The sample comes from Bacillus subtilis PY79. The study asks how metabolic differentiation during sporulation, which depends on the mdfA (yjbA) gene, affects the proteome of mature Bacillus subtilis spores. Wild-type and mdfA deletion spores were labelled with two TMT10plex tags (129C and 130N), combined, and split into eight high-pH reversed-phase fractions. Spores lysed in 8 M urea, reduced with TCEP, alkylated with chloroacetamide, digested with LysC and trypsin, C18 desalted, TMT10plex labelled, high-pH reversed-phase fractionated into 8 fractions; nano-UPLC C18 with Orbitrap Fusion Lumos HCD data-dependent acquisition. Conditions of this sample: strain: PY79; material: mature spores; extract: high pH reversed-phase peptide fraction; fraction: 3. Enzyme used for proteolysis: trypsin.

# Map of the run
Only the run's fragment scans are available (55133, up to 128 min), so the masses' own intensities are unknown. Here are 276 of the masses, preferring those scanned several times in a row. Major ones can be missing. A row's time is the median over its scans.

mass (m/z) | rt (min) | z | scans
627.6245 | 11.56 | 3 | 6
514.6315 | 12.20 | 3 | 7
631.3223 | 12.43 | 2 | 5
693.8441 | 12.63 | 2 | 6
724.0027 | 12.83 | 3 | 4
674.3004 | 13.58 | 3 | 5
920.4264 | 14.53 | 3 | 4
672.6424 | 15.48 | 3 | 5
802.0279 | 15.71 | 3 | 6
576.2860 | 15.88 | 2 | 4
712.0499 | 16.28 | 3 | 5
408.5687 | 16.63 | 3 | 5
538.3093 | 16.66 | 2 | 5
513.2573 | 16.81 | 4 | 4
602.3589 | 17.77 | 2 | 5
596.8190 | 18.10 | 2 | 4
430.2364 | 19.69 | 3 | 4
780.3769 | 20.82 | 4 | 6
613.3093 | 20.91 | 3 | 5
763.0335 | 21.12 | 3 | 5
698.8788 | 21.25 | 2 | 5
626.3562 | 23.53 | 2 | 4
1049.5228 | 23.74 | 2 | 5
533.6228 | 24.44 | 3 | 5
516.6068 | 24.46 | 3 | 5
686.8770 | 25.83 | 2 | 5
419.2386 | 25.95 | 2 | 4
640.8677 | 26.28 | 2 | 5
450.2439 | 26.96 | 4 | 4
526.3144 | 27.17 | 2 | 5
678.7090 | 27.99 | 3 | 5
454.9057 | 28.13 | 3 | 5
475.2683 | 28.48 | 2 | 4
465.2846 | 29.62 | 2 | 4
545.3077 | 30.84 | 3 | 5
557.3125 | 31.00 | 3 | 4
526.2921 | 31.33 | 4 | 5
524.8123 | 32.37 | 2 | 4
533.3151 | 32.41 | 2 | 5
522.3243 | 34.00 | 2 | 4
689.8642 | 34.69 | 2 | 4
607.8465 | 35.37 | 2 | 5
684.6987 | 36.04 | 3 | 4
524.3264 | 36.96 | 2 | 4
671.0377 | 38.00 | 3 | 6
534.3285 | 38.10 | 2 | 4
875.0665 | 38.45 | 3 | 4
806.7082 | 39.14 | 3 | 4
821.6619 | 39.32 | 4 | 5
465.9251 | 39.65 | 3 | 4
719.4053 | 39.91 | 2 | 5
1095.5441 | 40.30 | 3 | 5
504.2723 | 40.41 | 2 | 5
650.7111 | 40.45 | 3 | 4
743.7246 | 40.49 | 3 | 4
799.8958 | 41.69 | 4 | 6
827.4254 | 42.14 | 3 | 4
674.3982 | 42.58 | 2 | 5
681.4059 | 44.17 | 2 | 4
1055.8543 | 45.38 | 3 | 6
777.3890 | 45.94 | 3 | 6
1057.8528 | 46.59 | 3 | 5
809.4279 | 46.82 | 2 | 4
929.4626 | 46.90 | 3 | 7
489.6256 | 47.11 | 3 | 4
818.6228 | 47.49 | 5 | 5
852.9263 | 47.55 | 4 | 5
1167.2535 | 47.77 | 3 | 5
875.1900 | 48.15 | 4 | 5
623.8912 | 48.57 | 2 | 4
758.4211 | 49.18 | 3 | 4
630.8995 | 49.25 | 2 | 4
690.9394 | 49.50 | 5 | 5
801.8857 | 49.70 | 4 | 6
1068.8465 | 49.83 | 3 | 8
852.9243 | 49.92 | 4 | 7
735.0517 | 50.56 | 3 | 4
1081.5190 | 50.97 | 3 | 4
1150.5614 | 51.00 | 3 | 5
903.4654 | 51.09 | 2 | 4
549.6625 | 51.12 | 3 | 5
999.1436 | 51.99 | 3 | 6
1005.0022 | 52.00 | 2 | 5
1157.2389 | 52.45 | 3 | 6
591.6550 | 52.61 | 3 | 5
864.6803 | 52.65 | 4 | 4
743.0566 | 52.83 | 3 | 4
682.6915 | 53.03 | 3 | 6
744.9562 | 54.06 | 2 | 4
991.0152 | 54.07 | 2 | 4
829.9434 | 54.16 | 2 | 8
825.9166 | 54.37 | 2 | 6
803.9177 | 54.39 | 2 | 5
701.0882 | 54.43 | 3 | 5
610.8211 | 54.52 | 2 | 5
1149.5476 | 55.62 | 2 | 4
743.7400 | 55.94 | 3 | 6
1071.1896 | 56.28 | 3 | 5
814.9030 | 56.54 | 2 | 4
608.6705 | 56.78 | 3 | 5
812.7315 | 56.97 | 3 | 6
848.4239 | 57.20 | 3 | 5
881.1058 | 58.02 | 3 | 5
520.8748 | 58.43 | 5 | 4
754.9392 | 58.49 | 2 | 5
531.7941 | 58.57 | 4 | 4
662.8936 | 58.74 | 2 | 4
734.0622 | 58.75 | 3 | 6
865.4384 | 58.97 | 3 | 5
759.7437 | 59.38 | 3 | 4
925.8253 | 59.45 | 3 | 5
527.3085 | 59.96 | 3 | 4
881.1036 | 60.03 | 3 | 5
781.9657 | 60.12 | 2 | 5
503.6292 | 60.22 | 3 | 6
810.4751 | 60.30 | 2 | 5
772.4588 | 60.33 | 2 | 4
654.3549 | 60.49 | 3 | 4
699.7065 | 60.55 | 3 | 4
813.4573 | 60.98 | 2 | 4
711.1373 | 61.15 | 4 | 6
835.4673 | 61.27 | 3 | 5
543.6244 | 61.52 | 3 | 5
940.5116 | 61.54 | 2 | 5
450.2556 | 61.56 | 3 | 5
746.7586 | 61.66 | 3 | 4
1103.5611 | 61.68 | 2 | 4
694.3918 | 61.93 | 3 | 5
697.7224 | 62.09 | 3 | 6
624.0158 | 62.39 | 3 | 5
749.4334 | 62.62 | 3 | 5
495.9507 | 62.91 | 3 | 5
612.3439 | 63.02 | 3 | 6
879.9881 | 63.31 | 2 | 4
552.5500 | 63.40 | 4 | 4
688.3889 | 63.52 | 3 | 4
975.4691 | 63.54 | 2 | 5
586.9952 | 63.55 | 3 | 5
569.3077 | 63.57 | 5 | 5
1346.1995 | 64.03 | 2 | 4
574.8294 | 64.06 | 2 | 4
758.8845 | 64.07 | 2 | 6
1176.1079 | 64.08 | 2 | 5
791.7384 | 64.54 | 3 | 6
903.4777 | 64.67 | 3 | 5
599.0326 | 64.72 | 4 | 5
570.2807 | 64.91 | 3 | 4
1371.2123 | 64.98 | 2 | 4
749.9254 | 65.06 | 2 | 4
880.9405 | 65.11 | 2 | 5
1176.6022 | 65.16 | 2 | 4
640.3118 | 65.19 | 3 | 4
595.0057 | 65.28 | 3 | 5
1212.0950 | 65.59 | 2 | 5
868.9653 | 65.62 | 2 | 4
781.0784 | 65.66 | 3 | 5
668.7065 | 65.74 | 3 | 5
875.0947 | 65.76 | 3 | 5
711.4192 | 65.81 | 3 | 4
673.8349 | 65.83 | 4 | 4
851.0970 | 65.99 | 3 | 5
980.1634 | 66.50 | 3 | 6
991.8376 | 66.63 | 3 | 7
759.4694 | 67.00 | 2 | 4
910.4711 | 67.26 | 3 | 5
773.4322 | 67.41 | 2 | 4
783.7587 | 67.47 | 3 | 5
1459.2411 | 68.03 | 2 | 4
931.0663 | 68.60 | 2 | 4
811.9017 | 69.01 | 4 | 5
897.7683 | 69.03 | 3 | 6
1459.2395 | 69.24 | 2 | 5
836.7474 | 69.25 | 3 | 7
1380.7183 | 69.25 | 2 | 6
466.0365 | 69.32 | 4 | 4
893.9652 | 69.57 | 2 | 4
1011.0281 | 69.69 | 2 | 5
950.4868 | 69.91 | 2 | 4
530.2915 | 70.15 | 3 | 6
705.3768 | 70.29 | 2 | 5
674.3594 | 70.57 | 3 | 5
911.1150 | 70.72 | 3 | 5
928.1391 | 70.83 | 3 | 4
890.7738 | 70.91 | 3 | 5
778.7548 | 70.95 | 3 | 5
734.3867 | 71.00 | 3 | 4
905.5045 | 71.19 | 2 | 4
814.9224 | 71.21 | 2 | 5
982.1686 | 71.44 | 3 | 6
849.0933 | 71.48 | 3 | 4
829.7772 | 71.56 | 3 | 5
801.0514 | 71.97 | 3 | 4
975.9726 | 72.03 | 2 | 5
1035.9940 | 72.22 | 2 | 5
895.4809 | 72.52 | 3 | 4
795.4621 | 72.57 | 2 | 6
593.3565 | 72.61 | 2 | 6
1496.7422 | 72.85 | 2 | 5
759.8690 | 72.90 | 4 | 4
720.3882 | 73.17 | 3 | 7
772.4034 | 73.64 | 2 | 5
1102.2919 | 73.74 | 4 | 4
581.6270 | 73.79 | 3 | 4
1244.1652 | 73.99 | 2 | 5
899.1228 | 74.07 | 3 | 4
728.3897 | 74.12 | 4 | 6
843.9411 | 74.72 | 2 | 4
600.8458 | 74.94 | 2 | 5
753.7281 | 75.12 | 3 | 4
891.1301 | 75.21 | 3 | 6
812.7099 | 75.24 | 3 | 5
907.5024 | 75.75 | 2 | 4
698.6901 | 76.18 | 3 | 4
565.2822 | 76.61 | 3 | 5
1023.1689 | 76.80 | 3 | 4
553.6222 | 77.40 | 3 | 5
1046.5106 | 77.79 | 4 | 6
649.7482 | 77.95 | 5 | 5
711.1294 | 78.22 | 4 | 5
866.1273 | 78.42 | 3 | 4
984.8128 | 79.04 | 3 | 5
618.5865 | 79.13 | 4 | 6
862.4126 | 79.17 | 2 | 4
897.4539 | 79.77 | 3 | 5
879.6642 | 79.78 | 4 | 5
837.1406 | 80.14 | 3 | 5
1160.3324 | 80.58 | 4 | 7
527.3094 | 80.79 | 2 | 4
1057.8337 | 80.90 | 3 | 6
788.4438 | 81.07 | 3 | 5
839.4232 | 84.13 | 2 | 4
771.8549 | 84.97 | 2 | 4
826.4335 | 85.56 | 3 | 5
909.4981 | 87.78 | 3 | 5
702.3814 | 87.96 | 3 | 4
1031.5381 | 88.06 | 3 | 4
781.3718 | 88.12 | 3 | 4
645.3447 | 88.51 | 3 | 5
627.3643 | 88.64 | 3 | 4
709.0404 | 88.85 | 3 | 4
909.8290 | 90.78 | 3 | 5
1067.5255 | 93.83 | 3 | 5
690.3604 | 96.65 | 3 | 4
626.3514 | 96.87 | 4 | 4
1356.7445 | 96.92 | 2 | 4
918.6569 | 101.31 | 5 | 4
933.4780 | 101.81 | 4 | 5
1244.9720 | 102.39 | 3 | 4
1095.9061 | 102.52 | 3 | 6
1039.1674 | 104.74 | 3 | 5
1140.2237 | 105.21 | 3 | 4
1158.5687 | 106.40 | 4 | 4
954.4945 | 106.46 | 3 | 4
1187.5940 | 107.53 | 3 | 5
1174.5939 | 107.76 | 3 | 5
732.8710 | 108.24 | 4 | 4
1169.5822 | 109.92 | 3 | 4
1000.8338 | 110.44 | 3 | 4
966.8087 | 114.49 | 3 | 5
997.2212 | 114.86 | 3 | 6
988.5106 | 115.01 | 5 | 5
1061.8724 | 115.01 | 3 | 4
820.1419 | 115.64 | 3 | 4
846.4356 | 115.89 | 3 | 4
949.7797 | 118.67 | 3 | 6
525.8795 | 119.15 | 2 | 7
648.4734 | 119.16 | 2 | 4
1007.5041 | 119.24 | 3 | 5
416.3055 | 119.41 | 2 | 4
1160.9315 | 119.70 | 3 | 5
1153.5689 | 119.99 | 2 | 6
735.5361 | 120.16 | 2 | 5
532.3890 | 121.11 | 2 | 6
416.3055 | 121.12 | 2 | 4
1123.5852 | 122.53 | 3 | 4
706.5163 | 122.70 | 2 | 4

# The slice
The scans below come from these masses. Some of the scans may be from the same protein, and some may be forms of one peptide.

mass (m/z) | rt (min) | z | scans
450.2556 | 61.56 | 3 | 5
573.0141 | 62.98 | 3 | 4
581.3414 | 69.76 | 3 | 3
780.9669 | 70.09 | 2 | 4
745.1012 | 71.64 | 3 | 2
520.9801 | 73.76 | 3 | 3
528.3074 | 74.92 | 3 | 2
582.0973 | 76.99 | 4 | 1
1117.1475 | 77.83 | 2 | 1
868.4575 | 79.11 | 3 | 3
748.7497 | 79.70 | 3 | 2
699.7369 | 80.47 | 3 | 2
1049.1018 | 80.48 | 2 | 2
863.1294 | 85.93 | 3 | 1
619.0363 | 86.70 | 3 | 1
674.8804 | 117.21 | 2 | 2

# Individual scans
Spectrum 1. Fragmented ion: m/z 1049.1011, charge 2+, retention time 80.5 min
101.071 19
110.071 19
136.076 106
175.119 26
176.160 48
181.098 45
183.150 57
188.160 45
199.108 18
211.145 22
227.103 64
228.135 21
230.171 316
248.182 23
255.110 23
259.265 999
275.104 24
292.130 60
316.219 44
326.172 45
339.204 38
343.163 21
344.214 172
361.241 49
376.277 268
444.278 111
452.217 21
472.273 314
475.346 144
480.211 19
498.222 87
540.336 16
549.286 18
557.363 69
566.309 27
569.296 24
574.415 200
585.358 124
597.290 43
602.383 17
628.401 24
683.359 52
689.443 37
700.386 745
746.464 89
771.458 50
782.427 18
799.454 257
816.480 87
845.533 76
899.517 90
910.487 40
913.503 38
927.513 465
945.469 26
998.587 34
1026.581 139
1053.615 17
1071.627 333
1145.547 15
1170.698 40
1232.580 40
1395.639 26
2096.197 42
Ion assignments: 700.386 b4, 927.513 b6, 1071.627 y8, 230.171 whole tag, 472.273 b2, 376.277 y1, 799.454 b5, 574.415 y3, 344.214 b1, 475.346 y2, 1026.581 b7, 585.358 b3, 444.278 a2, 899.517 a6, 746.464 y5, 498.222 int. PEVGD, 845.533 y6, 557.363 a3, 227.103 int. PE, 683.359 b4-NH3, 771.458 a5, 326.172 int. VPE, 316.219 a1, 597.290 int. PEVGDV, 1170.698 y9, 910.487 b6-NH3, 689.443 y4, 998.587 a7, 343.163 int. DVQ, 228.135 int. VQ, 101.071 immonium Q, 782.427 b5-NH3, 199.108 int. PE-CO, 1053.615 y8-H2O
Peptide matches:
1) [TMT6plex]-NQIDVQVPEVGDVVK[TMT6plex], 0.99
From: Small ribosomal subunit protein bS1 homolog (ypfD, P38494)

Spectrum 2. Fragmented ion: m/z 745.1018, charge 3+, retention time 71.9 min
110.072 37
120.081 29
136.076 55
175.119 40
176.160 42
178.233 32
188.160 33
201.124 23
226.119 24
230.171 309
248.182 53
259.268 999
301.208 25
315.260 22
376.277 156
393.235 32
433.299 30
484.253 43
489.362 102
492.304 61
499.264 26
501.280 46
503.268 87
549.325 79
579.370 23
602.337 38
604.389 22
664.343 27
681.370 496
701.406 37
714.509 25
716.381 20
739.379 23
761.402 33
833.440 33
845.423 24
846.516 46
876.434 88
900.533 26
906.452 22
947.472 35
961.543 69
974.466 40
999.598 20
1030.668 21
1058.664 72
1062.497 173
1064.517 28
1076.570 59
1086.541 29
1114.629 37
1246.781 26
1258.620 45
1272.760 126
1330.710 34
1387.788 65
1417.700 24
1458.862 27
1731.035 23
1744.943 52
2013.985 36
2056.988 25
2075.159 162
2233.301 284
Ion assignments: 230.171 whole tag, 2233.301 prec, 376.277 y1, 1272.760 b8, 489.362 y2, 503.268 b3, 1058.664 b6, 961.543 y6, 1387.788 b9, 1076.570 y7, 1744.943 b12, 846.516 y5, 602.337 b4, 701.406 b5, 301.208 b1, 579.370 b7++, 1731.035 y11, 604.389 y3, 1030.668 a6
Peptide matches:
1) [TMT6plex]-ASDVVK[TMT6plex]VDDELDLK[TMT6plex], 0.99
From: Small ribosomal subunit protein bS1 homolog (ypfD, P38494)

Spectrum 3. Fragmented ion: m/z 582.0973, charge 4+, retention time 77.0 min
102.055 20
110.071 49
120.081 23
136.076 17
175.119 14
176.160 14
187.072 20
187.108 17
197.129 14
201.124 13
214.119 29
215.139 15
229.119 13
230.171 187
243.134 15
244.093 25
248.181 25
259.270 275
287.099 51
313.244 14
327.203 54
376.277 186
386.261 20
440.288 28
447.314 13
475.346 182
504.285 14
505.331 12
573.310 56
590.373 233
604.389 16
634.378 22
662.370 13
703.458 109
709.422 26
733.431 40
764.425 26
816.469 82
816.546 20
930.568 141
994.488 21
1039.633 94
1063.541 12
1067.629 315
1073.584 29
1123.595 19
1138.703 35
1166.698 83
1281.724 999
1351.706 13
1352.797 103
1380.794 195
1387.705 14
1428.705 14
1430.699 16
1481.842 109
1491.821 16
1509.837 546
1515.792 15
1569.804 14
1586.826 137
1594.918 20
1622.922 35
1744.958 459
Ion assignments: 1281.724 b7, 1509.837 b9, 1067.629 b5, 590.373 y3, 1380.794 b8, 230.171 whole tag, 376.277 y1, 475.346 y2, 930.568 b4, 1481.842 a9, 703.458 y4, 1352.797 a8, 1039.633 a5, 1166.698 b6, 573.310 b3, 110.071 immonium H, 1622.922 b10, 1138.703 a6, 709.422 int. DK[TMT6plex]HV, 1594.918 a10, 102.055 immonium E, 816.546 y5, 1491.821 b9-H2O, 243.134 int. EI, 215.139 int. EI-CO, 229.119 int. VE, 201.124 int. VE-CO
Peptide matches:
1) [TMT6plex]-VEDK[TMT6plex]HVDVEIIN[Deamidated]VK[TMT6plex], 0.50
2) [TMT6plex]-VEDK[TMT6plex]HVDVEILN[Deamidated]VK[TMT6plex], 0.50
I/L variants: identical fragment masses.
From: Small ribosomal subunit protein bS1 homolog (ypfD, P38494)

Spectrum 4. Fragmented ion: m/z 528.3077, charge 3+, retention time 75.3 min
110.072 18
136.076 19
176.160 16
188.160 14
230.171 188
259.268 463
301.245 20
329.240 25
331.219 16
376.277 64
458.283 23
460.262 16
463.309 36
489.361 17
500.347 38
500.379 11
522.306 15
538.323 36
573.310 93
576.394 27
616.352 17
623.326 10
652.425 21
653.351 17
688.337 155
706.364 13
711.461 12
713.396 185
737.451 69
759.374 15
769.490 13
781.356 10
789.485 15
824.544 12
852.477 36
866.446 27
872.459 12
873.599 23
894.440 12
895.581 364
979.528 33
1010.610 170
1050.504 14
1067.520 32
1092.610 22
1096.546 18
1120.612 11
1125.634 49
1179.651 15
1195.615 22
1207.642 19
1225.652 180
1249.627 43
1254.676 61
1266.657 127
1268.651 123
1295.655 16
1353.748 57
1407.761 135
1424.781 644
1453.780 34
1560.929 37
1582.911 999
Ion assignments: nothing assigned
Peptide matches: no reliable match

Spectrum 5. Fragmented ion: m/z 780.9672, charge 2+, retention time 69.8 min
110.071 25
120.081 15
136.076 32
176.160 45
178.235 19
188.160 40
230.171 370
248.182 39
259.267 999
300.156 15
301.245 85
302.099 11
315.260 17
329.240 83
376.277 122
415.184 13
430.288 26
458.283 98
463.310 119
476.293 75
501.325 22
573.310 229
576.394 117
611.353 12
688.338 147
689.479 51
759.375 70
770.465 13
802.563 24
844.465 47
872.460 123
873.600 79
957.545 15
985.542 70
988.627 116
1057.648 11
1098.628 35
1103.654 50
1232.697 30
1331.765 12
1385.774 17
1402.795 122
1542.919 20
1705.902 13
Ion assignments: 230.171 whole tag, 573.310 b3, 688.338 b4, 872.460 b6, 376.277 y1, 463.310 y2, 576.394 y3, 988.627 y7, 458.283 b2, 301.245 a1, 329.240 b1, 873.600 y6, 759.375 b5, 985.542 b7, 689.479 y4, 1103.654 y8, 844.465 a6, 1098.628 b8, 1232.697 y9, 430.288 a2, 802.563 y5, 300.156 int. DAL, 957.545 a7, 415.184 int. DDAL, 302.099 int. DDA
Peptide matches:
1) [TMT6plex]-VEDDALILSK[TMT6plex], 0.99
From: Small ribosomal subunit protein bS1 homolog (ypfD, P38494)

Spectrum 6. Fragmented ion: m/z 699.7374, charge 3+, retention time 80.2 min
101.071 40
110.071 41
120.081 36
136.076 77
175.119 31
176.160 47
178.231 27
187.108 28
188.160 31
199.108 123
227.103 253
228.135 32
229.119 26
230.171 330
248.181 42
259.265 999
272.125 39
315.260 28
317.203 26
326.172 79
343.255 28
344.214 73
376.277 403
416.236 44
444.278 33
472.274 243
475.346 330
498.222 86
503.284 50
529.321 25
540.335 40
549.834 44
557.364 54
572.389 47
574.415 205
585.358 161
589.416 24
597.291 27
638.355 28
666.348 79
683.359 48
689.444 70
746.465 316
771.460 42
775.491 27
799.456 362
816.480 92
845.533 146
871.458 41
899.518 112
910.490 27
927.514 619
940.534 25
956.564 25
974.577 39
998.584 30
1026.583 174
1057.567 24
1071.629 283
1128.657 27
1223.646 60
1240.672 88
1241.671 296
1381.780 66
Same neutral mass as scan 1, at another charge and at about the same time. Shared peaks include scan 1's b7, y1, y2, y3, y4, y5, y6 and y8.
Ion assignments: 927.514 b6, 376.277 y1, 799.456 b5, 230.171 whole tag, 475.346 y2, 746.465 y5, 1071.629 y8, 227.103 int. PE, 472.274 b2, 574.415 y3, 1026.583 b7, 585.358 b3, 845.533 y6, 199.108 int. PE-CO, 899.518 a6, 498.222 int. PEVGD, 326.172 int. VPE, 344.214 b1, 689.444 y4, 557.364 a3, 683.359 b4-NH3, 771.460 a5, 101.071 immonium Q, 974.577 y7, 272.125 int. VGD, 444.278 a2, 228.135 int. VQ, 998.584 a7, 910.490 b6-NH3, 597.291 int. PEVGDV, 229.119 int. ID, 956.564 y7-H2O
Peptide matches:
1) [TMT6plex]-NQIDVQVPEVGDVVK[TMT6plex], 0.99
From: Small ribosomal subunit protein bS1 homolog (ypfD, P38494)

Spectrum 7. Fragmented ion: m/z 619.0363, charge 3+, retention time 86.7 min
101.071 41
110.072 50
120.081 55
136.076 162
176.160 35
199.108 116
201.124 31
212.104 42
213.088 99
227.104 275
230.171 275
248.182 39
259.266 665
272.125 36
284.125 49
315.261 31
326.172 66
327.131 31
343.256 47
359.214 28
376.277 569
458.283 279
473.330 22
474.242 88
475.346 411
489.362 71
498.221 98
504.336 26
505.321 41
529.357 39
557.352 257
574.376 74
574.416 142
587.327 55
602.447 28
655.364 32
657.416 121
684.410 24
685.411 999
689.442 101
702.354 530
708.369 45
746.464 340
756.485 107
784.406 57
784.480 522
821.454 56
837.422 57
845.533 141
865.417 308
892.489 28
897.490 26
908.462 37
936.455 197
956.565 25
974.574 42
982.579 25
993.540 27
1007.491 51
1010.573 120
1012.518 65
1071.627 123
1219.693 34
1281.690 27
Compared with scan 1, this peptide measures about 242.10 Da lighter. Shared peaks include scan 1's y1, y2, y3, y4, y5, y6 and y8. Shifted by that mass: scan 1's b3 to 343.256 (b1 here), b4 to 458.283 (b2 here), b5 to 557.352 (b3 here), b6 to 685.411 (b4 here), b7 to 784.480 (b5 here).
Ion assignments: 685.411 b4, 376.277 y1, 784.480 b5, 475.346 y2, 746.464 y5, 458.283 b2, 227.104 int. PE, 230.171 whole tag, 557.352 b3, 574.416 y3, 845.533 y6, 1071.627 y8, 657.416 a4, 1010.573 b7, 199.108 int. PE-CO, 756.485 a5, 689.442 y4, 498.221 int. PEVGD, 326.172 int. VPE, 343.256 b1, 974.574 y7, 101.071 immonium Q, 529.357 a3, 272.125 int. VGD, 315.261 a1, 993.540 b7-NH3, 1281.690 b10, 956.565 y7-H2O, 982.579 a7
Peptide matches:
1) [TMT6plex]-IDVQVPEVGDVVK[TMT6plex], 0.99
From: Small ribosomal subunit protein bS1 homolog (ypfD, P38494)

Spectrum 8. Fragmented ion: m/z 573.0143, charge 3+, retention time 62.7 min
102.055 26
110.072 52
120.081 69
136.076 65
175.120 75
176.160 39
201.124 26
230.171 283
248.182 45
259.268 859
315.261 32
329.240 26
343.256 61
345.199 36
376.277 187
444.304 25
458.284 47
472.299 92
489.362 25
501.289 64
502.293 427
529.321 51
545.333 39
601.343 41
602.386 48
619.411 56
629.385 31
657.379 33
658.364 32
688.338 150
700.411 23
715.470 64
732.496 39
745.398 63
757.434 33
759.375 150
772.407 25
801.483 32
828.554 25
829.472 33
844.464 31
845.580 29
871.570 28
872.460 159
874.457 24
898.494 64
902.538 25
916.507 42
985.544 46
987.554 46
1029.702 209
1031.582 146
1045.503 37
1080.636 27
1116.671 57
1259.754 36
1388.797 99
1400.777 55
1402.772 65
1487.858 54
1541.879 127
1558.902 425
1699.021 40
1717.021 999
Compared with scan 5, this peptide measures about 156.10 Da heavier. Recurring here: scan 5's b1, b2, b4, b5, b6 and b7. Moved by the same mass: that scan's y2 to 619.411 (y3 here), y3 to 732.496 (y4 here), y4 to 845.580 (y5 here), y6 to 1029.702 (y7 here), y8 to 1259.754 (y9 here).
Ion assignments: 230.171 whole tag, 1029.702 y7, 872.460 b6, 759.375 b5, 688.338 b4, 1388.797 y10, 175.120 y1, 715.470 y4-NH3, 619.411 y3, 602.386 y3-NH3, 458.284 b2, 985.544 b7, 732.496 y4, 1259.754 y9, 844.464 a6, 845.580 y5, 329.240 b1, 102.055 immonium E, 828.554 y5-NH3
Peptide matches:
1) [TMT6plex]-VEDDALILSK[TMT6plex]R, 0.99
From: Small ribosomal subunit protein bS1 homolog (ypfD, P38494)

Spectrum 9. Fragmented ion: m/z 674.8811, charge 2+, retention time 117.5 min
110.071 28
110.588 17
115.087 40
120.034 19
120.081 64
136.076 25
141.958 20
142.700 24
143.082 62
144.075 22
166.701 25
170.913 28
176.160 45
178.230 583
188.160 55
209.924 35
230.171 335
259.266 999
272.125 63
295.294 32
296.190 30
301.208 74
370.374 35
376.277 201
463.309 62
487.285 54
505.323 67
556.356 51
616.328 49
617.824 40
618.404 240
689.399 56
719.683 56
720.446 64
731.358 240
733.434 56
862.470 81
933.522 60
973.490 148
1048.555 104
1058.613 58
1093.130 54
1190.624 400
Ion assignments: 230.171 whole tag, 731.358 b4, 618.404 y3, 376.277 y1, 973.490 b6, 1048.555 y6, 862.470 y5, 301.208 b1, 505.323 y2, 733.434 y4, 487.285 b2, 616.328 b3
Peptide matches:
1) [TMT6plex]-AWEDLEK[TMT6plex], 0.99
From: Small ribosomal subunit protein bS1 homolog (ypfD, P38494)

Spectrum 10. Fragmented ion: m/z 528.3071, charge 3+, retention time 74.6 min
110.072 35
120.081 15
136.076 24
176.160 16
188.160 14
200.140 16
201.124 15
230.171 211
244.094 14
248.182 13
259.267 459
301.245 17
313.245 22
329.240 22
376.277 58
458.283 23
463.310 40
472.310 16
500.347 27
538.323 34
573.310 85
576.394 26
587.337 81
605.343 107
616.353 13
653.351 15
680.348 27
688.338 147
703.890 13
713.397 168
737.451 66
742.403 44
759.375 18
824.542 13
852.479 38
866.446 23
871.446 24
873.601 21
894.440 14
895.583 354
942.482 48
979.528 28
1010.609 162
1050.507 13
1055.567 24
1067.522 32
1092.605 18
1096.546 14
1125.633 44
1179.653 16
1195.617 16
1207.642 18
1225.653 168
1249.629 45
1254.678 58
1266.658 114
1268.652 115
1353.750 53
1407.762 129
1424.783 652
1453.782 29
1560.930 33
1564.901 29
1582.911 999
Ion assignments: nothing assigned
Peptide matches: no reliable match

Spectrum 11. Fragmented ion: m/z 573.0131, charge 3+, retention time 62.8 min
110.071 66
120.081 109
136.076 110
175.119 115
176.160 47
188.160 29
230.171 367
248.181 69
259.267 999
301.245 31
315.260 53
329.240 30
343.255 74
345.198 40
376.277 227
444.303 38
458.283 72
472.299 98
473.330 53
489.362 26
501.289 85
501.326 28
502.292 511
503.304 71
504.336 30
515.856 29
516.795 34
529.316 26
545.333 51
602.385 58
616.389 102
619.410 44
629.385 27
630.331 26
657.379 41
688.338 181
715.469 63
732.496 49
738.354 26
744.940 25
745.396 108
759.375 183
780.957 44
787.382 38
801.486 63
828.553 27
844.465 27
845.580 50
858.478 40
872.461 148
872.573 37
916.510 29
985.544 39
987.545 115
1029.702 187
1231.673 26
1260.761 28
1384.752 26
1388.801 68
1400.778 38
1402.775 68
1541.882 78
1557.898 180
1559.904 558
Same precursor as scan 8 and at about the same time. Recurring here: that scan's b6, b7, y1, y3, y4, y5, y7 and y10.
Ion assignments: 230.171 whole tag, 1029.702 y7, 759.375 b5, 688.338 b4, 872.461 b6, 175.119 y1, 458.283 b2, 1388.801 y10, 715.469 y4-NH3, 602.385 y3-NH3, 845.580 y5, 732.496 y4, 619.410 y3, 985.544 b7, 301.245 a1, 329.240 b1, 844.465 a6, 828.553 y5-NH3
Peptide matches:
1) [TMT6plex]-VEDDALILSK[TMT6plex]R, 0.99
From: Small ribosomal subunit protein bS1 homolog (ypfD, P38494)

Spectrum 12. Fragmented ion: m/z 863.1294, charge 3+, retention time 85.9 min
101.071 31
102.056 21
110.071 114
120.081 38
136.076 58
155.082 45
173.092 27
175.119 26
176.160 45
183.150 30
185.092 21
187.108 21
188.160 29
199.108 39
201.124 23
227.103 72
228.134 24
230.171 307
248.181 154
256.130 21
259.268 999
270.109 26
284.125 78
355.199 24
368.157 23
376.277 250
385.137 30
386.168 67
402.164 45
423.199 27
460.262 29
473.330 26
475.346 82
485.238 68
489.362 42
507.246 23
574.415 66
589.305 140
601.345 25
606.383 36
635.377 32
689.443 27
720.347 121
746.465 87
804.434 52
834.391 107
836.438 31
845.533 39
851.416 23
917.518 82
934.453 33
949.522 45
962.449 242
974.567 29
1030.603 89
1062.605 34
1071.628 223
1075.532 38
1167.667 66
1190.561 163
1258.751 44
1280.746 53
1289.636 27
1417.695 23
Relative to scan 6, the neutral mass is about 490.18 Da heavier. Shared peaks include that scan's y1, y2, y3, y4, y5, y6, y7 and y8. Moved by the same mass: scan 6's b1 to 834.391 (b5 here), b2 to 962.449 (b6 here), b3 to 1075.532 (b7 here), b5 to 1289.636 (b9 here), b6 to 1417.695 (b10 here).
Ion assignments: 230.171 whole tag, 376.277 y1, 962.449 b6, 1071.628 y8, 1190.561 b8, 589.305 b3, 720.347 b4, 834.391 b5, 746.465 y5, 475.346 y2, 574.415 y3, 1280.746 y10-H2O, 845.533 y6, 1075.532 b7, 934.453 a6, 101.071 immonium Q, 974.567 y7, 460.262 b2, 689.443 y4, 1289.636 b9, 1417.695 b10, 102.056 immonium E
Peptide matches:
1) [TMT6plex]-TEEMNQIDVQVPEVGDVVK[TMT6plex], 0.99
From: Small ribosomal subunit protein bS1 homolog (ypfD, P38494)

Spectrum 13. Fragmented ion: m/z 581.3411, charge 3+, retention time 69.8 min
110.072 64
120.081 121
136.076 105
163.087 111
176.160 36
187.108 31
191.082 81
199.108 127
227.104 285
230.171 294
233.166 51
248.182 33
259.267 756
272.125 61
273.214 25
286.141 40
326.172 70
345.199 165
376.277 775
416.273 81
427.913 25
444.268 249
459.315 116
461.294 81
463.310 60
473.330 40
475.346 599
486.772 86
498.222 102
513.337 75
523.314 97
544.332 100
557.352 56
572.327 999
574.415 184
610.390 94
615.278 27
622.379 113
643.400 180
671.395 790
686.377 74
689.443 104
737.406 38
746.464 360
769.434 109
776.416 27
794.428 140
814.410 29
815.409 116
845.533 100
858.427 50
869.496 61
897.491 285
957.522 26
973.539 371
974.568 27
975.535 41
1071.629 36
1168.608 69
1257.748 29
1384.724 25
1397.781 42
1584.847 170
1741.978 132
Compared with scan 7, the neutral mass is about 113.09 Da lighter. The peaks in common include that scan's y1, y2, y3, y4, y5, y6, y7 and y8. Moved by the same mass: scan 7's b2 to 345.199 (b1 here), b3 to 444.268 (b2 here), b4 to 572.327 (b3 here), b5 to 671.395 (b4 here), b7 to 897.491 (b6 here).
Ion assignments: 572.327 b3, 671.395 b4, 376.277 y1, 475.346 y2, 746.464 y5, 230.171 whole tag, 897.491 b6, 227.104 int. PE, 444.268 b2, 574.415 y3, 643.400 a4, 345.199 b1, 199.108 int. PE-CO, 689.443 y4, 498.222 int. PEVGD, 845.533 y6, 544.332 a3, 416.273 a2, 326.172 int. VPE, 1168.608 b9, 272.125 int. VGD, 869.496 a6, 286.141 int. EVG, 1071.629 y8, 974.568 y7
Peptide matches:
1) [TMT6plex]-DVQVPEVGDVVK[TMT6plex], 0.99
From: Small ribosomal subunit protein bS1 homolog (ypfD, P38494)

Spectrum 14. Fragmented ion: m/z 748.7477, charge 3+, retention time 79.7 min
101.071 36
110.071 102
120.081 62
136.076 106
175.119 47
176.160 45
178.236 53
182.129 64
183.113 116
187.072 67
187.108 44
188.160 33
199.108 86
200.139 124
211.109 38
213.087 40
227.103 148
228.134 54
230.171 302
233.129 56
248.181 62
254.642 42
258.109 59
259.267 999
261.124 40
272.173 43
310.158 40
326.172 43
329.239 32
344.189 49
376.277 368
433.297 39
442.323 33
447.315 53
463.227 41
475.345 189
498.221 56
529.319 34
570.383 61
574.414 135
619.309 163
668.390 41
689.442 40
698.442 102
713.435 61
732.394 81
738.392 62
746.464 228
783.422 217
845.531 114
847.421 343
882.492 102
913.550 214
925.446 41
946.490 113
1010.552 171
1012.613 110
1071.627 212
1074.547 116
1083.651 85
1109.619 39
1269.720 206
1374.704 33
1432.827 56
Compared with scan 6, this peptide measures about 147.03 Da heavier. Shared peaks include scan 6's y1, y2, y3, y4, y5, y6 and y8. Moved by the same mass: scan 6's b2 to 619.309 (b3 here), b3 to 732.394 (b4 here), b5 to 946.490 (b6 here), b6 to 1074.547 (b7 here).
Ion assignments: 376.277 y1, 847.421 b5, 230.171 whole tag, 746.464 y5, 783.422 b5-CH4SO, 1071.627 y8, 475.345 y2, 1010.552 b7-CH4SO, 619.309 b3, 574.414 y3, 1074.547 b7, 845.531 y6, 946.490 b6, 882.492 b6-CH4SO, 732.394 b4, 498.221 int. PEVGD, 326.172 int. VPE, 668.390 b4-CH4SO, 689.442 y4, 1109.619 b8-CH4SO, 101.071 immonium Q
Peptide matches:
1) [TMT6plex]-M[Oxidation]NQIDVQVPEVGDVVK[TMT6plex], 0.99
From: Small ribosomal subunit protein bS1 homolog (ypfD, P38494)

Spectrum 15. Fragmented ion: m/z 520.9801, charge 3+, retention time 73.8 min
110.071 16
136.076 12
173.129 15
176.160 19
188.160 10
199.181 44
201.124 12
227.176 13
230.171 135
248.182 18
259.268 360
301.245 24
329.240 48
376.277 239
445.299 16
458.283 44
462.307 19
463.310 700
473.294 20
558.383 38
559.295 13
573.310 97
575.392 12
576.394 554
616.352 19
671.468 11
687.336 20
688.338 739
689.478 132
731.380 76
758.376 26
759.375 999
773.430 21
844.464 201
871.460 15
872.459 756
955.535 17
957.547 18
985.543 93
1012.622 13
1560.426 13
The same neutral mass as scan 5, at another charge, but 4 min later. The peaks in common include scan 5's b4, b5, b6, b7, y1, y2, y3 and y4.
Ion assignments: 759.375 b5, 872.459 b6, 688.338 b4, 463.310 y2, 576.394 y3, 376.277 y1, 844.464 a6, 230.171 whole tag, 689.478 y4, 573.310 b3, 985.543 b7, 731.380 a5, 329.240 b1, 199.181 int. LI-CO, 458.283 b2, 558.383 y3-H2O, 301.245 a1, 957.547 a7, 445.299 y2-H2O, 173.129 int. LS-CO, 227.176 int. LI, 201.124 int. LS, 671.468 y4-H2O
Peptide matches:
1) [TMT6plex]-VEDDALILSK[TMT6plex], 0.99
From: Small ribosomal subunit protein bS1 homolog (ypfD, P38494)

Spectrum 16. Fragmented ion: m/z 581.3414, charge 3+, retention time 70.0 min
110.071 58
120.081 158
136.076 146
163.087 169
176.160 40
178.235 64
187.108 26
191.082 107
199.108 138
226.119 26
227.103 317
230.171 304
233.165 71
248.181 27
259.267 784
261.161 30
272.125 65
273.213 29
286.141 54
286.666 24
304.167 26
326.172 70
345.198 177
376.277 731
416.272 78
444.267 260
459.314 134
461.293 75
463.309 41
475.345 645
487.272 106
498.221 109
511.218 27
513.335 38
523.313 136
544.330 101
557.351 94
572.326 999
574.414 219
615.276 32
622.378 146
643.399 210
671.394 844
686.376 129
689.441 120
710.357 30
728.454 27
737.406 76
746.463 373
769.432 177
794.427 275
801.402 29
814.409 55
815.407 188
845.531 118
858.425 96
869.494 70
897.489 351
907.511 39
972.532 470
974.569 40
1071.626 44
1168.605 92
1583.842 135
The same precursor as scan 13 and at about the same time. Recurring here: that scan's y1, y2, y3, y4, y5, y6, y7 and y8.
Ion assignments: 572.326 b3, 671.394 b4, 376.277 y1, 475.345 y2, 746.463 y5, 897.489 b6, 227.103 int. PE, 230.171 whole tag, 444.267 b2, 574.414 y3, 643.399 a4, 345.198 b1, 199.108 int. PE-CO, 689.441 y4, 845.531 y6, 498.221 int. PEVGD, 544.330 a3, 1168.605 b9, 416.272 a2, 869.494 a6, 326.172 int. VPE, 272.125 int. VGD, 286.141 int. EVG, 1071.626 y8, 974.569 y7, 728.454 y5-H2O
Peptide matches:
1) [TMT6plex]-DVQVPEVGDVVK[TMT6plex], 0.99
From: Small ribosomal subunit protein bS1 homolog (ypfD, P38494)

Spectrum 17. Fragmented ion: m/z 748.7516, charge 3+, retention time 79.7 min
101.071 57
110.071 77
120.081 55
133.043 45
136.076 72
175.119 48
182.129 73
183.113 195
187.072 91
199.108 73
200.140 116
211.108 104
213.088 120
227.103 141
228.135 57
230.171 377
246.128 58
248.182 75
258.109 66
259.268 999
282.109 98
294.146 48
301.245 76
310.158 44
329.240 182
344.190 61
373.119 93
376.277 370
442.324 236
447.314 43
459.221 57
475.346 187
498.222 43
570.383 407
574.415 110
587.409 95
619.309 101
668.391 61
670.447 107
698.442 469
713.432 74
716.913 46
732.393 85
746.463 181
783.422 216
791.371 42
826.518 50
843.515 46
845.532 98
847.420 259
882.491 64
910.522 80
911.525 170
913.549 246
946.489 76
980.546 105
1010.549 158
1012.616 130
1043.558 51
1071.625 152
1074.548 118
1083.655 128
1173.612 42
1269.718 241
Same precursor as scan 14 and at about the same time. The peaks in common include scan 14's b6, b7, y1, y2, y3, y5, y6 and y8.
Ion assignments: 230.171 whole tag, 376.277 y1, 847.420 b5, 783.422 b5-CH4SO, 475.346 y2, 746.463 y5, 1010.549 b7-CH4SO, 1071.625 y8, 1074.548 b7, 574.415 y3, 619.309 b3, 845.532 y6, 732.393 b4, 946.489 b6, 882.491 b6-CH4SO, 668.391 b4-CH4SO, 101.071 immonium Q, 498.222 int. PEVGD, 1173.612 b8
Peptide matches:
1) [TMT6plex]-M[Oxidation]NQIDVQVPEVGDVVK[TMT6plex], 0.99
From: Small ribosomal subunit protein bS1 homolog (ypfD, P38494)

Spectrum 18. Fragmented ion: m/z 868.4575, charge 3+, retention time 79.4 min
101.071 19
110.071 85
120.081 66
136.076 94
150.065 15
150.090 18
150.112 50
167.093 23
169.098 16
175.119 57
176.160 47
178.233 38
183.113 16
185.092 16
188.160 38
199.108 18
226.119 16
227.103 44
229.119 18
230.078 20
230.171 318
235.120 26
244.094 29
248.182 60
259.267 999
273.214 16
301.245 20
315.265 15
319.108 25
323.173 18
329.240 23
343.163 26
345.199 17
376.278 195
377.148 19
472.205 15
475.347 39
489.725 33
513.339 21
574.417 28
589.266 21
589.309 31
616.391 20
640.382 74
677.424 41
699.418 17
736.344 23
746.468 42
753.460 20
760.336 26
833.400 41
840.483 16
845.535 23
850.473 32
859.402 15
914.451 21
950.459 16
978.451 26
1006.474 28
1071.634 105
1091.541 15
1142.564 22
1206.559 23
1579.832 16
Relative to scan 12, this peptide measures about 15.98 Da heavier. Shared peaks include scan 12's b3, y1, y2, y3, y5, y6 and y8. Shifted by that mass: that scan's b4 to 736.344, b6 to 978.451, b7 to 1091.541, b8 to 1206.559.
Ion assignments: 230.171 whole tag, 376.278 y1, 1071.634 y8, 746.468 y5, 475.347 y2, 589.309 b3, 574.417 y3, 978.451 b6, 845.535 y6, 1206.559 b8, 736.344 b4, 1142.564 b8-CH4SO, 914.451 b6-CH4SO, 101.071 immonium Q, 699.418 y11++, 950.459 a6, 1091.541 b7
Peptide matches:
1) [TMT6plex]-TEEM[Oxidation]NQIDVQVPEVGDVVK[TMT6plex], 0.99
From: Small ribosomal subunit protein bS1 homolog (ypfD, P38494)

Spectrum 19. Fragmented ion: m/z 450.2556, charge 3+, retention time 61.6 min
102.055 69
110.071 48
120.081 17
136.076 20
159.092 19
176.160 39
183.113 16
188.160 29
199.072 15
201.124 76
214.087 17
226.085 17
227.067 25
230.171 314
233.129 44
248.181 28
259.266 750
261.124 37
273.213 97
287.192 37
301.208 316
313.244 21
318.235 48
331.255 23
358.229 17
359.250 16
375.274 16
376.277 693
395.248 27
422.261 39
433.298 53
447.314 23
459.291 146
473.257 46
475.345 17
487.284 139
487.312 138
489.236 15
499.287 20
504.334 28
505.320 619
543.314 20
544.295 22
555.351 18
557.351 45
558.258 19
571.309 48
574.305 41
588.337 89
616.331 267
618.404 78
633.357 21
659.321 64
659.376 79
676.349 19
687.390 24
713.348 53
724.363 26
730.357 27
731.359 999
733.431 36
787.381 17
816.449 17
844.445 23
The same neutral mass as scan 9, at another charge, but 56 min earlier. Recurring here: that scan's b1, b2, b3, b4, y1, y2, y3 and y4.
Ion assignments: 731.359 b4, 376.277 y1, 505.320 y2, 301.208 b1, 230.171 whole tag, 616.331 b3, 459.291 a2, 487.284 b2, 487.312 y2-H2O, 273.213 a1, 588.337 a3, 618.404 y3, 102.055 immonium E, 713.348 b4-H2O, 733.431 y4, 844.445 b5, 159.092 immonium W, 816.449 a5, 359.250 y1-NH3
Peptide matches:
1) [TMT6plex]-AWEDLEK[TMT6plex], 0.99
From: Small ribosomal subunit protein bS1 homolog (ypfD, P38494)

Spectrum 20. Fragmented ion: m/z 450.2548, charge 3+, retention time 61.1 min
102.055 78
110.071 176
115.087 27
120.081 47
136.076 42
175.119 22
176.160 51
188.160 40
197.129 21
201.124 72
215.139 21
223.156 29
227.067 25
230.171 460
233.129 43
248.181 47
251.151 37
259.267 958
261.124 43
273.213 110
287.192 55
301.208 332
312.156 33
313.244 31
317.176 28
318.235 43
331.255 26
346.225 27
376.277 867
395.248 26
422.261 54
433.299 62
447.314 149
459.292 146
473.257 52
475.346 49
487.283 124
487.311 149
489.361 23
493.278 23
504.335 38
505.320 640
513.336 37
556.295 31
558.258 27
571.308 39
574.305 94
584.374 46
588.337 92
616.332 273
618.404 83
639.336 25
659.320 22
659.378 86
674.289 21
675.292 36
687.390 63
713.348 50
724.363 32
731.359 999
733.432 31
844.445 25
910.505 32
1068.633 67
The same precursor as scan 19. Recurring here: scan 19's b2, b3, b4, b5, y1, y2, y3 and y4.
Ion assignments: 731.359 b4, 376.277 y1, 505.320 y2, 230.171 whole tag, 301.208 b1, 616.332 b3, 487.311 y2-H2O, 459.292 a2, 487.283 b2, 273.213 a1, 588.337 a3, 618.404 y3, 102.055 immonium E, 713.348 b4-H2O, 733.432 y4, 844.445 b5
Peptide matches:
1) [TMT6plex]-AWEDLEK[TMT6plex], 0.99
From: Small ribosomal subunit protein bS1 homolog (ypfD, P38494)

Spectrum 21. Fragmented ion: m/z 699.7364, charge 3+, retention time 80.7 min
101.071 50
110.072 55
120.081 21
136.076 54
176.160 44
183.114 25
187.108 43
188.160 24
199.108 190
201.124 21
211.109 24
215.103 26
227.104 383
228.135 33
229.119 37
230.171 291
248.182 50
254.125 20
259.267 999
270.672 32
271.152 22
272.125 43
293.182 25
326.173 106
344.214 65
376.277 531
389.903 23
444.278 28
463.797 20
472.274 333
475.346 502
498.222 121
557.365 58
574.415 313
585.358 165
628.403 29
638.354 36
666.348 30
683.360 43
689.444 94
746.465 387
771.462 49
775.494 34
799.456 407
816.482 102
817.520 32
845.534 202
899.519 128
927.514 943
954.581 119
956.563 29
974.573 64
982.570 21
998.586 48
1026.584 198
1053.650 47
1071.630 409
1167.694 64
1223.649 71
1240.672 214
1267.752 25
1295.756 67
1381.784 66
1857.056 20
Same neutral mass as scan 1, at another charge and at about the same time. The peaks in common include scan 1's b7, y1, y2, y3, y4, y5, y6 and y8.
Ion assignments: 927.514 b6, 376.277 y1, 475.346 y2, 1071.630 y8, 799.456 b5, 746.465 y5, 227.104 int. PE, 472.274 b2, 574.415 y3, 230.171 whole tag, 845.534 y6, 1026.584 b7, 199.108 int. PE-CO, 585.358 b3, 899.519 a6, 498.222 int. PEVGD, 326.173 int. VPE, 689.444 y4, 344.214 b1, 974.573 y7, 557.365 a3, 101.071 immonium Q, 771.462 a5, 998.586 a7, 683.360 b4-NH3, 187.108 int. DV-CO, 272.125 int. VGD, 229.119 int. ID, 228.135 int. VQ, 956.563 y7-H2O, 444.278 a2, 215.103 int. DV, 201.124 int. ID-CO
Peptide matches:
1) [TMT6plex]-NQIDVQVPEVGDVVK[TMT6plex], 0.99
From: Small ribosomal subunit protein bS1 homolog (ypfD, P38494)

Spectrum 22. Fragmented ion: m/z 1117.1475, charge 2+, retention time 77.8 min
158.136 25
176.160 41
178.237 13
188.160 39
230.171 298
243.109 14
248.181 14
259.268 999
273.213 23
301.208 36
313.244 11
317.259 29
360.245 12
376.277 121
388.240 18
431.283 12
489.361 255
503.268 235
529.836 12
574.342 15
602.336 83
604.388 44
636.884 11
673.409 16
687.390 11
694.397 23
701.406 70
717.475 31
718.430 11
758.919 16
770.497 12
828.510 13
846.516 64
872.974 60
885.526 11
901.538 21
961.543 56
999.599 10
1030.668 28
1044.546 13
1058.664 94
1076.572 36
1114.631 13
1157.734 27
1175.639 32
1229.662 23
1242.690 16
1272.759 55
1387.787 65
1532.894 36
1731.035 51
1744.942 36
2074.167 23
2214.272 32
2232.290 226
Same neutral mass as scan 2, at another charge, but 6 min later. Shared peaks include scan 2's b12, y1, y2, y3, y5, y6, y7 and y11.
Ion assignments: 230.171 whole tag, 489.361 y2, 503.268 b3, 376.277 y1, 1058.664 b6, 602.336 b4, 701.406 b5, 1387.787 b9, 846.516 y5, 872.974 b12++, 961.543 y6, 1272.759 b8, 1731.035 y11, 604.388 y3, 1076.572 y7, 1744.942 b12, 301.208 b1, 1532.894 y9, 1175.639 y8, 717.475 y4, 1030.668 a6, 1157.734 b7, 694.397 b9++, 273.213 a1, 388.240 b2, 758.919 b10++, 673.409 a5, 574.342 a4, 828.510 y5-H2O, 360.245 a2, 636.884 b8++, 687.390 int. K[TMT6plex]VDD
Peptide matches:
1) [TMT6plex]-ASDVVK[TMT6plex]VDDELDLK[TMT6plex], 0.99
From: Small ribosomal subunit protein bS1 homolog (ypfD, P38494)

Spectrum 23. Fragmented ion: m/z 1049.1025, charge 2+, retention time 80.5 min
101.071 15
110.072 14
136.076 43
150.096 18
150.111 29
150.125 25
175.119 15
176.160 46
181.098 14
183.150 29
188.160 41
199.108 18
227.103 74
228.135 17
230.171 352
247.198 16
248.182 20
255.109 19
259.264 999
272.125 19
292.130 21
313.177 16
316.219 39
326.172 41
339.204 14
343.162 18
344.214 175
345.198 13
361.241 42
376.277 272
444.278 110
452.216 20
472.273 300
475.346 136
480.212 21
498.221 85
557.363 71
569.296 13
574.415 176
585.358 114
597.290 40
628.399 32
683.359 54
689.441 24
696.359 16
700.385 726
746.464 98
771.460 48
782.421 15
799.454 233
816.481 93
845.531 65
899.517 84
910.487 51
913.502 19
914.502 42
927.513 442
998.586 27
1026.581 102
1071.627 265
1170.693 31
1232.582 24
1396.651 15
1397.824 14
Same neutral mass as scan 6, at another charge and at about the same time. Recurring here: scan 6's b7, y1, y2, y3, y4, y5, y6 and y8.
Ion assignments: 700.385 b4, 927.513 b6, 230.171 whole tag, 472.273 b2, 376.277 y1, 1071.627 y8, 799.454 b5, 574.415 y3, 344.214 b1, 475.346 y2, 585.358 b3, 444.278 a2, 1026.581 b7, 746.464 y5, 498.221 int. PEVGD, 899.517 a6, 227.103 int. PE, 557.363 a3, 845.531 y6, 683.359 b4-NH3, 910.487 b6-NH3, 771.460 a5, 326.172 int. VPE, 597.290 int. PEVGDV, 316.219 a1, 1170.693 y9, 998.586 a7, 689.441 y4, 272.125 int. VGD, 199.108 int. PE-CO, 343.162 int. DVQ, 228.135 int. VQ, 101.071 immonium Q, 782.421 b5-NH3, 1397.824 y11
Peptide matches:
1) [TMT6plex]-NQIDVQVPEVGDVVK[TMT6plex], 0.99
From: Small ribosomal subunit protein bS1 homolog (ypfD, P38494)

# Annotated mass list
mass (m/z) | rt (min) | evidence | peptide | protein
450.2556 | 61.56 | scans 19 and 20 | [TMT6plex]-AWEDLEK[TMT6plex] | ypfD
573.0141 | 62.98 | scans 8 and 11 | [TMT6plex]-VEDDALILSK[TMT6plex]R | ypfD
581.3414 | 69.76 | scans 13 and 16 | [TMT6plex]-DVQVPEVGDVVK[TMT6plex] | ypfD
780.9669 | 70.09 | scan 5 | [TMT6plex]-VEDDALILSK[TMT6plex] | ypfD
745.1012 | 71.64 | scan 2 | [TMT6plex]-ASDVVK[TMT6plex]VDDELDLK[TMT6plex] | ypfD
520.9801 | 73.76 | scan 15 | [TMT6plex]-VEDDALILSK[TMT6plex] | ypfD
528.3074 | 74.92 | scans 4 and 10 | unlabelled | -
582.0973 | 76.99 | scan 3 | [TMT6plex]-VEDK[TMT6plex]HVDVEIIN[Deamidated]VK[TMT6plex] (I or L uncertain) | ypfD
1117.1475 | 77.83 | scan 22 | [TMT6plex]-ASDVVK[TMT6plex]VDDELDLK[TMT6plex] | ypfD
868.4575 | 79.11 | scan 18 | [TMT6plex]-TEEM[Oxidation]NQIDVQVPEVGDVVK[TMT6plex] | ypfD
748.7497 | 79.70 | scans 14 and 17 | [TMT6plex]-M[Oxidation]NQIDVQVPEVGDVVK[TMT6plex] | ypfD
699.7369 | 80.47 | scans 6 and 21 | [TMT6plex]-NQIDVQVPEVGDVVK[TMT6plex] | ypfD
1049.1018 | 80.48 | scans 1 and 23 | [TMT6plex]-NQIDVQVPEVGDVVK[TMT6plex] | ypfD
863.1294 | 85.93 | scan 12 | [TMT6plex]-TEEMNQIDVQVPEVGDVVK[TMT6plex] | ypfD
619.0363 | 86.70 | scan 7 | [TMT6plex]-IDVQVPEVGDVVK[TMT6plex] | ypfD
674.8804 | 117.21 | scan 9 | [TMT6plex]-AWEDLEK[TMT6plex] | ypfD

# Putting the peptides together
- Scans 1, 2, 3, 5, 6, 7, 8, 9, 11, 12, 13, 14, 15, 16, 17, 18, 19, 20, 21, 22 and 23: 10 peptides of Small ribosomal subunit protein bS1 homolog (ypfD, P38494). These scans cover residues 2-20, 26-39, 57-70, 74-84 and 91-97 of its 382 residues.